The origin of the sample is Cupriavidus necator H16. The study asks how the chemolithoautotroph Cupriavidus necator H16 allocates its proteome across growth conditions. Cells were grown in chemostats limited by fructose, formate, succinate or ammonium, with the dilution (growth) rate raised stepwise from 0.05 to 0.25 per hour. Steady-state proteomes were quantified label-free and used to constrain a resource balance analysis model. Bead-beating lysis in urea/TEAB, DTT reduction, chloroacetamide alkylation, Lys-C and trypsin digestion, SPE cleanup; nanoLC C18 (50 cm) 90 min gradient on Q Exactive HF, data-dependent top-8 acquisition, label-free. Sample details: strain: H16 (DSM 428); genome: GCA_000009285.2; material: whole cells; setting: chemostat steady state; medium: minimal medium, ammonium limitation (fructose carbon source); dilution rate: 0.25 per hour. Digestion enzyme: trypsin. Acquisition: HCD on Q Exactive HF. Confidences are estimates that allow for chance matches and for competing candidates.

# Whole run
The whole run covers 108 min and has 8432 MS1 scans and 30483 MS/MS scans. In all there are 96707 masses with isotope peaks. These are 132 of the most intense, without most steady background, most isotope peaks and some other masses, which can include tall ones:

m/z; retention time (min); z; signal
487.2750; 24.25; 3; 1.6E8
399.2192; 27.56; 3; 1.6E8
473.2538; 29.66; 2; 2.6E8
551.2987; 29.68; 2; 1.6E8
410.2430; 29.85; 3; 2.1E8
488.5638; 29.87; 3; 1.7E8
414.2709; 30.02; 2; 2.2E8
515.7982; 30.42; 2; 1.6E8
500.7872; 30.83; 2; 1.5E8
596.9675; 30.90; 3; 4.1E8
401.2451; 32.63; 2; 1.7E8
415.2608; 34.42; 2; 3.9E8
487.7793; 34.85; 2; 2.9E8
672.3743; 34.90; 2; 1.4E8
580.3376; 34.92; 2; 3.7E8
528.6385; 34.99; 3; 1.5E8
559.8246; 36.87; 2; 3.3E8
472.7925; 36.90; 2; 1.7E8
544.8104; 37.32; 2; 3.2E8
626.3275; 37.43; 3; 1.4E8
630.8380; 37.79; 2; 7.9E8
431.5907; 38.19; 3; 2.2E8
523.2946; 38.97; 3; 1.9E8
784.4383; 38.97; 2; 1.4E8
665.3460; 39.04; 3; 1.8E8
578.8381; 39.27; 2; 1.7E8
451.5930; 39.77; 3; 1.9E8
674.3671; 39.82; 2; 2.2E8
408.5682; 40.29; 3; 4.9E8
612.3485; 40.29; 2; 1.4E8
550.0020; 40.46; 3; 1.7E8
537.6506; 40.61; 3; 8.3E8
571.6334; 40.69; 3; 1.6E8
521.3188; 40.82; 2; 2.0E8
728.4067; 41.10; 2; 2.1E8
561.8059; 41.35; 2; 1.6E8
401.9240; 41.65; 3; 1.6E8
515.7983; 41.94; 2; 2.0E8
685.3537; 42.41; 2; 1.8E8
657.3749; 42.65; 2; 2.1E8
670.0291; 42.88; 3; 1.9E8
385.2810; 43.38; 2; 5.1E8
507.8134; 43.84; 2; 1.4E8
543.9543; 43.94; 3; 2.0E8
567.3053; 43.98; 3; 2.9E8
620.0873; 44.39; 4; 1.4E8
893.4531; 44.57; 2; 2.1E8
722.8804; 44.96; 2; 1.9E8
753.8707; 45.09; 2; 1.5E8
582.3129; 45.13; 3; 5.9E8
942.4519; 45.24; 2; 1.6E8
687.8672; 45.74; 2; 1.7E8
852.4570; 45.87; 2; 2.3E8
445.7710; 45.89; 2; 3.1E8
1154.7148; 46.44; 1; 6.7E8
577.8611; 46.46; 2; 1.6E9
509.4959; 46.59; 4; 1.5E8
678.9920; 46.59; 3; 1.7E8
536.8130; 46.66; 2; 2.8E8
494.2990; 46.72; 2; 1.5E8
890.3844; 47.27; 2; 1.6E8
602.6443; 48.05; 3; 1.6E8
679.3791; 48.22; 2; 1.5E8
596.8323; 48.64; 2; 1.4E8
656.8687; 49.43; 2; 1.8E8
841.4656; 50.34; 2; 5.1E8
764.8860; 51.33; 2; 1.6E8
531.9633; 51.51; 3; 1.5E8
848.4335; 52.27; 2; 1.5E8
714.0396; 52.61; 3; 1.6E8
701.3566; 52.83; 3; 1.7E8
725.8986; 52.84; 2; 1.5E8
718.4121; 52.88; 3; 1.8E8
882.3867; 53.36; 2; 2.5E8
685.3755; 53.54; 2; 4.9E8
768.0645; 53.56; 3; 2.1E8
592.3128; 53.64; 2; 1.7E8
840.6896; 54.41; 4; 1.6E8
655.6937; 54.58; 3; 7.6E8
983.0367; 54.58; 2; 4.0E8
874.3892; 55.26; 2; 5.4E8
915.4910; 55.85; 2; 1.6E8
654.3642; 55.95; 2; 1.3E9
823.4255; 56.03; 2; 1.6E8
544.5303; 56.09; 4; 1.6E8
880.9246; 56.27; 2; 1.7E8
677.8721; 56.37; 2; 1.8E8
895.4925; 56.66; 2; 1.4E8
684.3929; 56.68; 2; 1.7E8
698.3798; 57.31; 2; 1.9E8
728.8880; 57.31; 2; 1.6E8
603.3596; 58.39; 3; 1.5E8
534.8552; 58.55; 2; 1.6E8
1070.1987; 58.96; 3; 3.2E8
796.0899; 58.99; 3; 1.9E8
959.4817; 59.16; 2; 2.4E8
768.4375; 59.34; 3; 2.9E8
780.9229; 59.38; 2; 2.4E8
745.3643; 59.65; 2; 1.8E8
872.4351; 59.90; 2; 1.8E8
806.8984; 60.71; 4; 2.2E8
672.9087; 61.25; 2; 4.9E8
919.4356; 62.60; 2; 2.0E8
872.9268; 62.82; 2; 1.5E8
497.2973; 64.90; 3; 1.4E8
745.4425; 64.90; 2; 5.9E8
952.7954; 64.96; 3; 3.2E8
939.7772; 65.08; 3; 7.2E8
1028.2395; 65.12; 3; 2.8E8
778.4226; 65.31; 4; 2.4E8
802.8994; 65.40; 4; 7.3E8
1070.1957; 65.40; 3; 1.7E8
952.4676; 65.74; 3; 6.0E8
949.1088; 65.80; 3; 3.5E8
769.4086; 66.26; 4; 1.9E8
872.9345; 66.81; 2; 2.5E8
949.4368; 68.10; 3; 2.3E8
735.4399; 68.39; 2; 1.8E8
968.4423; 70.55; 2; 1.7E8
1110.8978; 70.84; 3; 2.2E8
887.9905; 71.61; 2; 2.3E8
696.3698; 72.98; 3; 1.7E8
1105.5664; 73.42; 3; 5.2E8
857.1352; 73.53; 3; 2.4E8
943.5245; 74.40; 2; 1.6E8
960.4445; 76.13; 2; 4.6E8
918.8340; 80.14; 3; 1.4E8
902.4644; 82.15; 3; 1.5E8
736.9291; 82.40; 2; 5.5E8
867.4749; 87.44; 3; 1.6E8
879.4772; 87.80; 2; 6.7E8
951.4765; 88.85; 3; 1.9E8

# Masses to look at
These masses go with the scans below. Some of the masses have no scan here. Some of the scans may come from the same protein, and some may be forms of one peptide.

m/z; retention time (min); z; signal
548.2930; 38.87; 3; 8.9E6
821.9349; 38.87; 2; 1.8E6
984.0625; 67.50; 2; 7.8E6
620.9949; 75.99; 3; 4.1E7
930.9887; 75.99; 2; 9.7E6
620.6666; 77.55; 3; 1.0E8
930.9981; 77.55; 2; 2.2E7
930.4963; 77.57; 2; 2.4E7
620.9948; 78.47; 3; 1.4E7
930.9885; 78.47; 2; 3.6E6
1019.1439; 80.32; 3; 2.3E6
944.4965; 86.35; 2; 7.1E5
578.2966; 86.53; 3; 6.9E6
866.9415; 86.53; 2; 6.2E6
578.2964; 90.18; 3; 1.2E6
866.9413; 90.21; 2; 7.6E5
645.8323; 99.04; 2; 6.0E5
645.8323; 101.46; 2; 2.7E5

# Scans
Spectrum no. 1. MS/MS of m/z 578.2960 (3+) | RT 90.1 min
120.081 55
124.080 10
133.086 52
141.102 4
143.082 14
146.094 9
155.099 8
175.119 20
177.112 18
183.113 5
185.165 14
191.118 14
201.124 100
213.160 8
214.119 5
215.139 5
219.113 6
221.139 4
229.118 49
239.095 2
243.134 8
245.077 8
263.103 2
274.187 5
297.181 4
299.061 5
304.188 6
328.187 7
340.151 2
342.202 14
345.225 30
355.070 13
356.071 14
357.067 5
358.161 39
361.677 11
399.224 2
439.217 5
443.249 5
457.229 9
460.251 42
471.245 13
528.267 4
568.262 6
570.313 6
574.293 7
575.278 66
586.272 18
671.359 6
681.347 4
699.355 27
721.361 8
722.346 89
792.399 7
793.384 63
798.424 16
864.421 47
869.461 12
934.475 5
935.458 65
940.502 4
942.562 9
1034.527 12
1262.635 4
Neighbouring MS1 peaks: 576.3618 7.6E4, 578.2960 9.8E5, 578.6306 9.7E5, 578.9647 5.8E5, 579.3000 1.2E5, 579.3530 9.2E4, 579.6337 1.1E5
Proposed sequence: DLLEDLVAAAFN(deam)DAVR
Certainty: very strong, 99%
Competing matches: none
From: Nucleoid-associated protein E6A55_12250 (E6A55_12250, A0AAE6DGS0)
Peak labels: 175.119 is y1, 274.187 is y2, 345.225 is y3, 460.251 is y4, 575.278 is y5, 722.346 is y6, 361.677 is y6(2+), 793.384 is y7, 864.421 is y8, 935.458 is y9, 1034.527 is y10, 1262.635 is y12, 229.118 is b2, 342.202 is b3, 471.245 is b4, 586.272 is b5, 699.355 is b6, 798.424 is b7, 869.461 is b8, 940.502 is b9, 568.262 is b5-H2O, 681.347 is b6-H2O, 201.124 is a2, 443.249 is a4, 671.359 is a6, 143.082 is internal AA, 185.165 is internal LV-CO, 191.118 is internal AF-CO, 213.160 is internal LV, 214.119 is internal AAA, 215.139 is internal LE-CO, 219.113 is internal AF, 243.134 is internal LE, 245.077 is internal ED, 263.103 is internal FN(deam), 328.187 is internal DLV, 340.151 is internal LED-H2O, 358.161 is internal LED, 399.224 is internal DLVA, 457.229 is internal EDLV, 120.081 is imm F

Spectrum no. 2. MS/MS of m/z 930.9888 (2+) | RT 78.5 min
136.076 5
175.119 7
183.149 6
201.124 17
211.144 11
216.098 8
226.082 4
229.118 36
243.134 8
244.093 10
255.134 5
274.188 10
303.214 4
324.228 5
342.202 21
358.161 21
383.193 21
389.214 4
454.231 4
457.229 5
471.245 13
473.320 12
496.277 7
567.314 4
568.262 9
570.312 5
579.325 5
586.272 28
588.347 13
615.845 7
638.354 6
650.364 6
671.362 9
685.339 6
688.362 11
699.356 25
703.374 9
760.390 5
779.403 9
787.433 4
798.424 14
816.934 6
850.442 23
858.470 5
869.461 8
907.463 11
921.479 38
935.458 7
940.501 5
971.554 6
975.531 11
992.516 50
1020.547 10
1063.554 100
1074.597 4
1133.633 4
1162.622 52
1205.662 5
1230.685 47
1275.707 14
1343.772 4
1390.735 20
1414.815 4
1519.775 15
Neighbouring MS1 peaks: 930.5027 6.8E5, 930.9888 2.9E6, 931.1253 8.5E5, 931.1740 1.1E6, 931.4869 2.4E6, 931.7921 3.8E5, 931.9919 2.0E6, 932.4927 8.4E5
Compared with scan 1, this peptide measures about 128.10 Da heavier. Recurring here: scan 1's b2, b3, b4, b5, b6, b7, b8 and b9. Moved by the same mass: that scan's y1 to 303.214 (y2 here), y3 to 473.320 (y4 here), y4 to 588.347 (y5 here), y5 to 703.374 (y6 here), y6 to 850.442 (y7 here).
Proposed sequence: DLLEDLVAAAFN(deam)DAVRK
Certainty: very strong, 99%
Competing matches: none
From: Nucleoid-associated protein E6A55_12250 (E6A55_12250, A0AAE6DGS0)
Peak labels: 303.214 is y2, 473.320 is y4, 588.347 is y5, 703.374 is y6, 850.442 is y7, 921.479 is y8, 992.516 is y9, 1063.554 is y10, 1162.622 is y11, 1275.707 is y12, 638.354 is y12(2+), 1390.735 is y13, 1519.775 is y14, 760.390 is y14(2+), 816.934 is y15(2+), 229.118 is b2, 342.202 is b3, 471.245 is b4, 586.272 is b5, 699.356 is b6, 798.424 is b7, 869.461 is b8, 940.501 is b9, 568.262 is b5-H2O, 201.124 is a2, 671.362 is a6, 243.134 is internal LE, 358.161 is internal LED, 457.229 is internal EDLV

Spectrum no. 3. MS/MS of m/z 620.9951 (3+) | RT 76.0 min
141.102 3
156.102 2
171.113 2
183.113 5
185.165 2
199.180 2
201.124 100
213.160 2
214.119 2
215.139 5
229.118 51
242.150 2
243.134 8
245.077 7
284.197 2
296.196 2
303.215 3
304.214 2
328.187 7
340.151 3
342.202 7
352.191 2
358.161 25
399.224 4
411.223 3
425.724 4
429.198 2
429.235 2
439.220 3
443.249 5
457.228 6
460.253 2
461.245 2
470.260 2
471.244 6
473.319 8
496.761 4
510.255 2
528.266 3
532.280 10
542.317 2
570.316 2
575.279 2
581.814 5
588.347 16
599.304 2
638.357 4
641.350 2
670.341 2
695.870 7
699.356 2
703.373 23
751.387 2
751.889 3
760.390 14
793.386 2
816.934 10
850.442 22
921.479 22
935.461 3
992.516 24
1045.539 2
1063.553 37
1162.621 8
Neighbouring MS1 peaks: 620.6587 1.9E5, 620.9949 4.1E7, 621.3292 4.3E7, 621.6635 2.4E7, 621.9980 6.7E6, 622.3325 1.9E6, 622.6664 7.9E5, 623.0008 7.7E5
Same neutral mass as scan 2, in a different charge state, but 3 min earlier. Recurring here: scan 2's y7, y8, y9, y10, y11, y12(2+), y14(2+) and y15(2+).
Proposed sequence: DLLEDLVAAAFN(deam)DAVRK
Certainty: very strong, 99%
Competing matches: none
From: Nucleoid-associated protein E6A55_12250 (E6A55_12250, A0AAE6DGS0)
Peak labels: 303.215 is y2, 473.319 is y4, 588.347 is y5, 703.373 is y6, 352.191 is y6(2+), 850.442 is y7, 425.724 is y7(2+), 921.479 is y8, 461.245 is y8(2+), 992.516 is y9, 496.761 is y9(2+), 1063.553 is y10, 532.280 is y10(2+), 1162.621 is y11, 581.814 is y11(2+), 638.357 is y12(2+), 695.870 is y13(2+), 760.390 is y14(2+), 816.934 is y15(2+), 229.118 is b2, 342.202 is b3, 471.244 is b4, 699.356 is b6, 1045.539 is y10-H2O, 751.387 is y14-H2O(2+), 201.124 is a2, 443.249 is a4, 171.113 is internal VA, 185.165 is internal LV-CO, 213.160 is internal LV, 214.119 is internal AAA, 215.139 is internal LE-CO, 242.150 is internal VAA, 243.134 is internal LE, 245.077 is internal ED, 284.197 is internal LVA, 328.187 is internal DLV, 340.151 is internal LED-H2O, 358.161 is internal LED, 399.224 is internal DLVA, 457.228 is internal EDLV, 751.889 is y14-H2O(2+) 13C

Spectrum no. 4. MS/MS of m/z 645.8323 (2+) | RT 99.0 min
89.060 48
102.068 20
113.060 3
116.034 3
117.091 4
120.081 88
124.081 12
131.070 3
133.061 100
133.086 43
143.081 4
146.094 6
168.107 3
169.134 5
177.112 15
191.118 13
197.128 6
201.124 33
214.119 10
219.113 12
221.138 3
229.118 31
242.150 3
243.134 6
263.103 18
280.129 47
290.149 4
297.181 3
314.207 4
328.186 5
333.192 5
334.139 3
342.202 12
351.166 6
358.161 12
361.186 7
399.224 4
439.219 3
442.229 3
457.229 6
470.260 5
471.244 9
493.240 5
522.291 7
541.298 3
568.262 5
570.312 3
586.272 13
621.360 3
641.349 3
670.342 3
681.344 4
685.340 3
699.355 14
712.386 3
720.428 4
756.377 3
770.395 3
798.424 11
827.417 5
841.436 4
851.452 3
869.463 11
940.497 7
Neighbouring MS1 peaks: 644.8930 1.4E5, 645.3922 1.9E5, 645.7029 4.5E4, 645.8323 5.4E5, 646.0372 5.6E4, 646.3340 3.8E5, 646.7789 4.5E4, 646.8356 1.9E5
Compared with scan 1, the neutral mass is about 442.22 Da lighter. The peaks in common include scan 1's b2, b3, b4, b5, b6, b7, b8 and b9. Moved by the same mass: scan 1's y5 to 133.061 (y1 here), y6 to 280.129 (y2 here), y7 to 351.166 (y3 here), y9 to 493.240 (y5 here).
Proposed sequence: DLLEDLVAAAFN
Certainty: very strong, 99%
Competing matches: none
From: Nucleoid-associated protein E6A55_12250 (E6A55_12250, A0AAE6DGS0)
Peak labels: 133.061 is y1, 280.129 is y2, 351.166 is y3, 493.240 is y5, 229.118 is b2, 342.202 is b3, 471.244 is b4, 586.272 is b5, 699.355 is b6, 798.424 is b7, 869.463 is b8, 940.497 is b9, 116.034 is y1-NH3, 263.103 is y2-NH3, 334.139 is y3-NH3, 568.262 is b5-H2O, 681.344 is b6-H2O, 851.452 is b8-H2O, 201.124 is a2, 314.207 is a3, 143.081 is internal AA, 191.118 is internal AF-CO, 214.119 is internal AAA, 219.113 is internal AF, 242.150 is internal VAA, 243.134 is internal LE, 290.149 is internal AAF, 328.186 is internal DLV, 358.161 is internal LED, 361.186 is internal AAAF, 399.224 is internal DLVA, 457.229 is internal EDLV, 120.081 is imm F

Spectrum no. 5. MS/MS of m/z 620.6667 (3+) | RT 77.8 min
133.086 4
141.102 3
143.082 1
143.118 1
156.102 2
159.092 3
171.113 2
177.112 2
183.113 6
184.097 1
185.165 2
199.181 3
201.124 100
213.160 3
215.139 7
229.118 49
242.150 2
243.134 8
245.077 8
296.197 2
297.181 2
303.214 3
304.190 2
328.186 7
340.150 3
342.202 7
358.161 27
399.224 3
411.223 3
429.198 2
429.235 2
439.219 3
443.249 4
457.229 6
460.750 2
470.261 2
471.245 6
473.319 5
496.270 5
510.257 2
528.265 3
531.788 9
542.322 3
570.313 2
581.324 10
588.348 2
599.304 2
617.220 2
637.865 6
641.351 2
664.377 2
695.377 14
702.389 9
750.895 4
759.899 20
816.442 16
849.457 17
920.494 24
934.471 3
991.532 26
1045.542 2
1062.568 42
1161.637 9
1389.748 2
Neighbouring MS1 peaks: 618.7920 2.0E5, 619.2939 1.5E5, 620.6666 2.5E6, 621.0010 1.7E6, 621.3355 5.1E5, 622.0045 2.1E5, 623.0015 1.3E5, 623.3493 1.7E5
Against scan 2, the neutral mass is about 0.98 Da lighter. Recurring here: scan 2's b2, b3, b4, y2, y4 and y5. Shifted by that mass: that scan's y6 to 702.389, y7 to 849.457, y8 to 920.494, y9 to 991.532, y10 to 1062.568.
Proposed sequence: DLLEDLVAAAFNDAVRK
Certainty: very strong, 99%
Competing matches: none
From: Nucleoid-associated protein E6A55_12250 (E6A55_12250, A0AAE6DGS0)
Peak labels: 303.214 is y2, 473.319 is y4, 588.348 is y5, 702.389 is y6, 849.457 is y7, 920.494 is y8, 460.750 is y8(2+), 991.532 is y9, 496.270 is y9(2+), 1062.568 is y10, 531.788 is y10(2+), 1161.637 is y11, 581.324 is y11(2+), 637.865 is y12(2+), 1389.748 is y13, 695.377 is y13(2+), 759.899 is y14(2+), 816.442 is y15(2+), 229.118 is b2, 342.202 is b3, 471.245 is b4, 1045.542 is y10-NH3, 750.895 is y14-H2O(2+), 201.124 is a2, 443.249 is a4, 143.082 is internal AA, 143.118 is internal VA-CO, 171.113 is internal VA, 185.165 is internal LV-CO, 213.160 is internal LV, 215.139 is internal LE-CO, 242.150 is internal VAA, 243.134 is internal LE, 245.077 is internal ED, 328.186 is internal DLV, 340.150 is internal LED-H2O, 358.161 is internal LED, 399.224 is internal DLVA, 457.229 is internal EDLV

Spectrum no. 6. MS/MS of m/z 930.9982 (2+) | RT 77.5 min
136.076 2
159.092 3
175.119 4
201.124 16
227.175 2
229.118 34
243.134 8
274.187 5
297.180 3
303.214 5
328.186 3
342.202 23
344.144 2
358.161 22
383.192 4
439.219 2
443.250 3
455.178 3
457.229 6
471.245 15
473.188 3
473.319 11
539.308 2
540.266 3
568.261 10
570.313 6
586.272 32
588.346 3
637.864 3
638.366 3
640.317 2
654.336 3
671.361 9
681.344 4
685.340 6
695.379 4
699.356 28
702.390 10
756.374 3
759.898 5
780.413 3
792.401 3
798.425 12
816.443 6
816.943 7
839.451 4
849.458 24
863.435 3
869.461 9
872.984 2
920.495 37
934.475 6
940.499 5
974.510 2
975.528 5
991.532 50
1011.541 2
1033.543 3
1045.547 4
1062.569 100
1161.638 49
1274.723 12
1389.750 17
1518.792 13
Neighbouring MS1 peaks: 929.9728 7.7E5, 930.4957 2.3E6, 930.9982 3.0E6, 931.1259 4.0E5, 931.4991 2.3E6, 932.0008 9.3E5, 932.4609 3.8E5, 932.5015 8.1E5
Proposed sequence: DLLEDLVAAAFNDAVRK as its M+1 isotope
Certainty: very strong, 99%
Competing matches: none
From: Nucleoid-associated protein E6A55_12250 (E6A55_12250, A0AAE6DGS0)
Peak labels: 303.214 is y2, 473.319 is y4, 588.346 is y5, 702.390 is y6, 849.458 is y7, 920.495 is y8, 991.532 is y9, 1062.569 is y10, 1161.638 is y11, 1274.723 is y12, 637.864 is y12(2+), 1389.750 is y13, 695.379 is y13(2+), 1518.792 is y14, 759.898 is y14(2+), 816.443 is y15(2+), 872.984 is y16(2+), 229.118 is b2, 342.202 is b3, 471.245 is b4, 586.272 is b5, 699.356 is b6, 798.425 is b7, 869.461 is b8, 940.499 is b9, 1011.541 is b10, 974.510 is y9-NH3, 1045.547 is y10-NH3, 568.261 is b5-H2O, 681.344 is b6-H2O, 780.413 is b7-H2O, 201.124 is a2, 443.250 is a4, 671.361 is a6, 227.175 is internal LL, 243.134 is internal LE, 328.186 is internal DLV, 358.161 is internal LED, 457.229 is internal EDLV, 638.366 is y12(2+) 13C, 816.943 is y15(2+) 13C

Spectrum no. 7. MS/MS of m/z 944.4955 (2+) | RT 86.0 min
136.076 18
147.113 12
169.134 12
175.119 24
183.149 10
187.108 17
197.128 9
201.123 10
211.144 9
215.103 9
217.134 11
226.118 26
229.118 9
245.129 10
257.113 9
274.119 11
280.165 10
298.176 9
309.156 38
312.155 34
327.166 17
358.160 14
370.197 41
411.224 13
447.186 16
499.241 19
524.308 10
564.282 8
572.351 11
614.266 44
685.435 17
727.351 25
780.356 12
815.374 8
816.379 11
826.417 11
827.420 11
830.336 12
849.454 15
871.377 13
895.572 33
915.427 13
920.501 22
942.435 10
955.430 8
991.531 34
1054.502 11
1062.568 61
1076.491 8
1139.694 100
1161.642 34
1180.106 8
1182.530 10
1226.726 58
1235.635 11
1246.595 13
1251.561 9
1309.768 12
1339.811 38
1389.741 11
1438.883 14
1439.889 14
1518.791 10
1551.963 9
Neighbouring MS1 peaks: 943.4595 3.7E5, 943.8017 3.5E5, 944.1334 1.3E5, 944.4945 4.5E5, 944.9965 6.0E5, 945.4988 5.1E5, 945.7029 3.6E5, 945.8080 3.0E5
Relative to scan 5, this peptide measures about 28.00 Da heavier. Recurring here: that scan's y7, y8, y9, y10, y11 and y13. Moved by the same mass: scan 5's b2 to 257.113, b3 to 370.197, b4 to 499.241.
Proposed sequence: (fo)-DLLEDLVAAAFNDAVRK
Certainty: strong, 90%
Competing matches: none
From: Nucleoid-associated protein E6A55_12250 (E6A55_12250, A0AAE6DGS0)
Peak labels: 147.113 is y1, 849.454 is y7, 920.501 is y8, 991.531 is y9, 1062.568 is y10, 1161.642 is y11, 1389.741 is y13, 1518.791 is y14, 257.113 is b2, 370.197 is b3, 499.241 is b4, 614.266 is b5, 727.351 is b6, 826.417 is b7, 229.118 is a2, 358.160 is internal LED, 827.420 is b7 13C

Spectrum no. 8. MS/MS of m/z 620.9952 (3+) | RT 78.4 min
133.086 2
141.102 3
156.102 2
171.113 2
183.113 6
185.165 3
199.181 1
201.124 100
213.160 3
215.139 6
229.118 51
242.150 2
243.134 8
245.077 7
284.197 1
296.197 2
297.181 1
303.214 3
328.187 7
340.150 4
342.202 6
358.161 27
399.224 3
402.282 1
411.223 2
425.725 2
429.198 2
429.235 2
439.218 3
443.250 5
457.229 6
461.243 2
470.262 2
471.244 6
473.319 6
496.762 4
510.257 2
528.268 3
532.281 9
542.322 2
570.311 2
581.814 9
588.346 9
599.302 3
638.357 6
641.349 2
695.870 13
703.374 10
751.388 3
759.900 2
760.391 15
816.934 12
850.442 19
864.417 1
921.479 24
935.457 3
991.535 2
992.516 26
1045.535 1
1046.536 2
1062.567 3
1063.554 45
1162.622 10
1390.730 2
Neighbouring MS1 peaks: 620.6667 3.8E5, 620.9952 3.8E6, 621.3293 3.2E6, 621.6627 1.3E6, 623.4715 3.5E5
Same precursor as scan 3, but 2 min later. Recurring here: scan 3's y10, y10(2+), y11, y11(2+), y12(2+), y13(2+), y14(2+) and y15(2+).
Proposed sequence: DLLEDLVAAAFN(deam)DAVRK
Certainty: very strong, 99%
Competing matches: none
From: Nucleoid-associated protein E6A55_12250 (E6A55_12250, A0AAE6DGS0)
Peak labels: 303.214 is y2, 402.282 is y3, 473.319 is y4, 588.346 is y5, 703.374 is y6, 850.442 is y7, 425.725 is y7(2+), 921.479 is y8, 461.243 is y8(2+), 992.516 is y9, 496.762 is y9(2+), 1063.554 is y10, 532.281 is y10(2+), 1162.622 is y11, 581.814 is y11(2+), 638.357 is y12(2+), 1390.730 is y13, 695.870 is y13(2+), 760.391 is y14(2+), 816.934 is y15(2+), 229.118 is b2, 342.202 is b3, 471.244 is b4, 1045.535 is y10-H2O, 1046.536 is y10-NH3, 751.388 is y14-H2O(2+), 201.124 is a2, 443.250 is a4, 171.113 is internal VA, 185.165 is internal LV-CO, 213.160 is internal LV, 215.139 is internal LE-CO, 242.150 is internal VAA, 243.134 is internal LE, 245.077 is internal ED, 284.197 is internal LVA, 328.187 is internal DLV, 340.150 is internal LED-H2O, 358.161 is internal LED, 399.224 is internal DLVA, 457.229 is internal EDLV

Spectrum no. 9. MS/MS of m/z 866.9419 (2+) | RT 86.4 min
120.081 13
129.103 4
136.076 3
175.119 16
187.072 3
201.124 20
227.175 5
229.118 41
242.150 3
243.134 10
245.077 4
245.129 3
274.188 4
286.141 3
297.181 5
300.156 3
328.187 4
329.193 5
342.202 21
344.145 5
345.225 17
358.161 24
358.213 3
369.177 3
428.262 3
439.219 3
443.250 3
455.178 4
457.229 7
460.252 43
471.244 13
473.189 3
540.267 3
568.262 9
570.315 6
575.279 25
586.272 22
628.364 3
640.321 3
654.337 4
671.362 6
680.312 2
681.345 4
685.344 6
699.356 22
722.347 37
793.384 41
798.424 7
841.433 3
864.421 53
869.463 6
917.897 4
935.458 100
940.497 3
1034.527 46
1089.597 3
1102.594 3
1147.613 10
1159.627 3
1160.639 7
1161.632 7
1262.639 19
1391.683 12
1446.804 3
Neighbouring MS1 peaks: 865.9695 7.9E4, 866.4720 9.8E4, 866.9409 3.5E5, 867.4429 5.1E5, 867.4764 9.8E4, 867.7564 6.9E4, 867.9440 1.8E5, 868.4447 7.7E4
Same neutral mass as scan 1, at another charge, but 4 min earlier. Shared peaks include that scan's y4, y5, y6, y7, y8, y9, y10 and y12.
Proposed sequence: DLLEDLVAAAFN(deam)DAVR
Certainty: very strong, 99%
Competing matches: none
From: Nucleoid-associated protein E6A55_12250 (E6A55_12250, A0AAE6DGS0)
Peak labels: 175.119 is y1, 274.188 is y2, 345.225 is y3, 460.252 is y4, 575.279 is y5, 722.347 is y6, 793.384 is y7, 864.421 is y8, 935.458 is y9, 1034.527 is y10, 1147.613 is y11, 1262.639 is y12, 1391.683 is y13, 229.118 is b2, 342.202 is b3, 471.244 is b4, 586.272 is b5, 699.356 is b6, 798.424 is b7, 869.463 is b8, 940.497 is b9, 568.262 is b5-H2O, 681.345 is b6-H2O, 201.124 is a2, 443.250 is a4, 671.362 is a6, 187.072 is internal DA, 227.175 is internal LL, 242.150 is internal VAA, 243.134 is internal LE, 245.077 is internal ED, 286.141 is internal DAV, 328.187 is internal DLV, 358.161 is internal LED, 457.229 is internal EDLV, 120.081 is imm F

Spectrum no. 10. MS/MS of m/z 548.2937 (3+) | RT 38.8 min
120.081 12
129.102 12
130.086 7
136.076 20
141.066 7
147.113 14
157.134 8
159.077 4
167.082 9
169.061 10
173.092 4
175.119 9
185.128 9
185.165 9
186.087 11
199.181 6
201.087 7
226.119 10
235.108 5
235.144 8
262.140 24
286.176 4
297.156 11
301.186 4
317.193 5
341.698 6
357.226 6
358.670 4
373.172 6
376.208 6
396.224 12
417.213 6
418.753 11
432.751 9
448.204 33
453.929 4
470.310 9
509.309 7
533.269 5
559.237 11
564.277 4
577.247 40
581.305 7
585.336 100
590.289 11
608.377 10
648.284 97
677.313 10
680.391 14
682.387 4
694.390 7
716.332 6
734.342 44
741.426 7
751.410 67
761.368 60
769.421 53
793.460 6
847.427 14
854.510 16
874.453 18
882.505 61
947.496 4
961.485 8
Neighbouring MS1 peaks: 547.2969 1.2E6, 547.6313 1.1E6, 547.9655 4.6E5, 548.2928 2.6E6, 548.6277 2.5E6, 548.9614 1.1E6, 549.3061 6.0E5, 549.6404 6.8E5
Proposed sequence: RVTIDPSLLAEGEDK
Certainty: very strong, 99%
Competing matches: none
From: Nucleoid-associated protein E6A55_12250 (E6A55_12250, A0AAE6DGS0)
Peak labels: 147.113 is y1, 262.140 is y2, 448.204 is y4, 577.247 is y5, 648.284 is y6, 761.368 is y7, 874.453 is y8, 961.485 is y9, 357.226 is b3, 470.310 is b4, 585.336 is b5, 682.387 is b6, 341.698 is b6(2+), 769.421 is b7, 882.505 is b8, 129.102 is y1-H2O, 130.086 is y1-NH3, 373.172 is y3-H2O, 559.237 is y5-H2O, 120.081 is b2-NH3(2+), 751.410 is b7-H2O, 376.208 is b7-H2O(2+), 432.751 is b8-H2O(2+), 741.426 is a7, 854.510 is a8, 157.134 is internal LA-CO, 173.092 is internal AE-CO, 185.128 is internal LA, 201.087 is internal AE

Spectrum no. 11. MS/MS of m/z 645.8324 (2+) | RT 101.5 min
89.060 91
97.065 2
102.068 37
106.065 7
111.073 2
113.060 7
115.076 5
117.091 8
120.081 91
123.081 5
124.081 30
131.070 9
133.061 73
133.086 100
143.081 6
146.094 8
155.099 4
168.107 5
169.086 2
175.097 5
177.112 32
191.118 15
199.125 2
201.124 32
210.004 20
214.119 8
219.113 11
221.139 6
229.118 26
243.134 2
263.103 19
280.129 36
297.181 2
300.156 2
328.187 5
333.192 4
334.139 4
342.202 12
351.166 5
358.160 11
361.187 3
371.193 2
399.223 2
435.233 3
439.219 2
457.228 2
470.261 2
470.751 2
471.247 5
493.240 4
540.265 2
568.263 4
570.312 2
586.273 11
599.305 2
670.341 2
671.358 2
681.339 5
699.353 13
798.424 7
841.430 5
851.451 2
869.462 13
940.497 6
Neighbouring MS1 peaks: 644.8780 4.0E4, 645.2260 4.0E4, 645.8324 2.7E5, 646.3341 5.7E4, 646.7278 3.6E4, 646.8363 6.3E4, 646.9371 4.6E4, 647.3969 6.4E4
Same precursor as scan 4, but 2 min later. Recurring here: scan 4's b6, b7, b8, b9, y1, y2, y3 and y5.
Proposed sequence: DLLEDLVAAAFN
Certainty: very strong, 99%
Competing matches: none
From: Nucleoid-associated protein E6A55_12250 (E6A55_12250, A0AAE6DGS0)
Peak labels: 133.061 is y1, 280.129 is y2, 351.166 is y3, 493.240 is y5, 229.118 is b2, 342.202 is b3, 471.247 is b4, 586.273 is b5, 699.353 is b6, 798.424 is b7, 869.462 is b8, 940.497 is b9, 263.103 is y2-NH3, 334.139 is y3-NH3, 568.263 is b5-H2O, 681.339 is b6-H2O, 851.451 is b8-H2O, 201.124 is a2, 671.358 is a6, 143.081 is internal AA, 191.118 is internal AF-CO, 214.119 is internal AAA, 219.113 is internal AF, 243.134 is internal LE, 328.187 is internal DLV, 358.160 is internal LED, 361.187 is internal AAAF, 399.223 is internal DLVA, 457.228 is internal EDLV, 120.081 is imm F

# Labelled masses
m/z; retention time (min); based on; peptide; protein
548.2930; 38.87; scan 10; RVTIDPSLLAEGEDK; Nucleoid-associated protein E6A55_12250 (A0AAE6DGS0)
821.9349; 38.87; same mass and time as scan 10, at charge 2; RVTIDPSLLAEGEDK; Nucleoid-associated protein E6A55_12250 (A0AAE6DGS0)
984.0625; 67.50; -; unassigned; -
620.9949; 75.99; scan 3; DLLEDLVAAAFN(deam)DAVRK; Nucleoid-associated protein E6A55_12250 (A0AAE6DGS0)
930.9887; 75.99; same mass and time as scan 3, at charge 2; DLLEDLVAAAFN(deam)DAVRK; Nucleoid-associated protein E6A55_12250 (A0AAE6DGS0)
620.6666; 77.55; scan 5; DLLEDLVAAAFNDAVRK; Nucleoid-associated protein E6A55_12250 (A0AAE6DGS0)
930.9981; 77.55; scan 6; DLLEDLVAAAFNDAVRK as its M+1 isotope; Nucleoid-associated protein E6A55_12250 (A0AAE6DGS0)
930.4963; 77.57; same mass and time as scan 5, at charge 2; DLLEDLVAAAFNDAVRK; Nucleoid-associated protein E6A55_12250 (A0AAE6DGS0)
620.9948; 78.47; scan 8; DLLEDLVAAAFN(deam)DAVRK; Nucleoid-associated protein E6A55_12250 (A0AAE6DGS0)
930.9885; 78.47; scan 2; DLLEDLVAAAFN(deam)DAVRK; Nucleoid-associated protein E6A55_12250 (A0AAE6DGS0)
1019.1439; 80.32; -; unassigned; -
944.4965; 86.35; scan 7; (fo)-DLLEDLVAAAFNDAVRK; Nucleoid-associated protein E6A55_12250 (A0AAE6DGS0)
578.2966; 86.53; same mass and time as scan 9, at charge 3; DLLEDLVAAAFN(deam)DAVR; Nucleoid-associated protein E6A55_12250 (A0AAE6DGS0)
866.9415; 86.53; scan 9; DLLEDLVAAAFN(deam)DAVR; Nucleoid-associated protein E6A55_12250 (A0AAE6DGS0)
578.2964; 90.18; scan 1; DLLEDLVAAAFN(deam)DAVR; Nucleoid-associated protein E6A55_12250 (A0AAE6DGS0)
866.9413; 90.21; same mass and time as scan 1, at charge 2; DLLEDLVAAAFN(deam)DAVR; Nucleoid-associated protein E6A55_12250 (A0AAE6DGS0)
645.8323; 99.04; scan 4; DLLEDLVAAAFN; Nucleoid-associated protein E6A55_12250 (A0AAE6DGS0)
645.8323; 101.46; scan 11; DLLEDLVAAAFN; Nucleoid-associated protein E6A55_12250 (A0AAE6DGS0)

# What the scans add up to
- Scans 1, 2, 3, 4, 5, 6, 7, 8, 9, 10 and 11: 4 peptides of Nucleoid-associated protein E6A55_12250 (E6A55_12250, A0AAE6DGS0). These scans cover residues 53-84 of its 110 residues.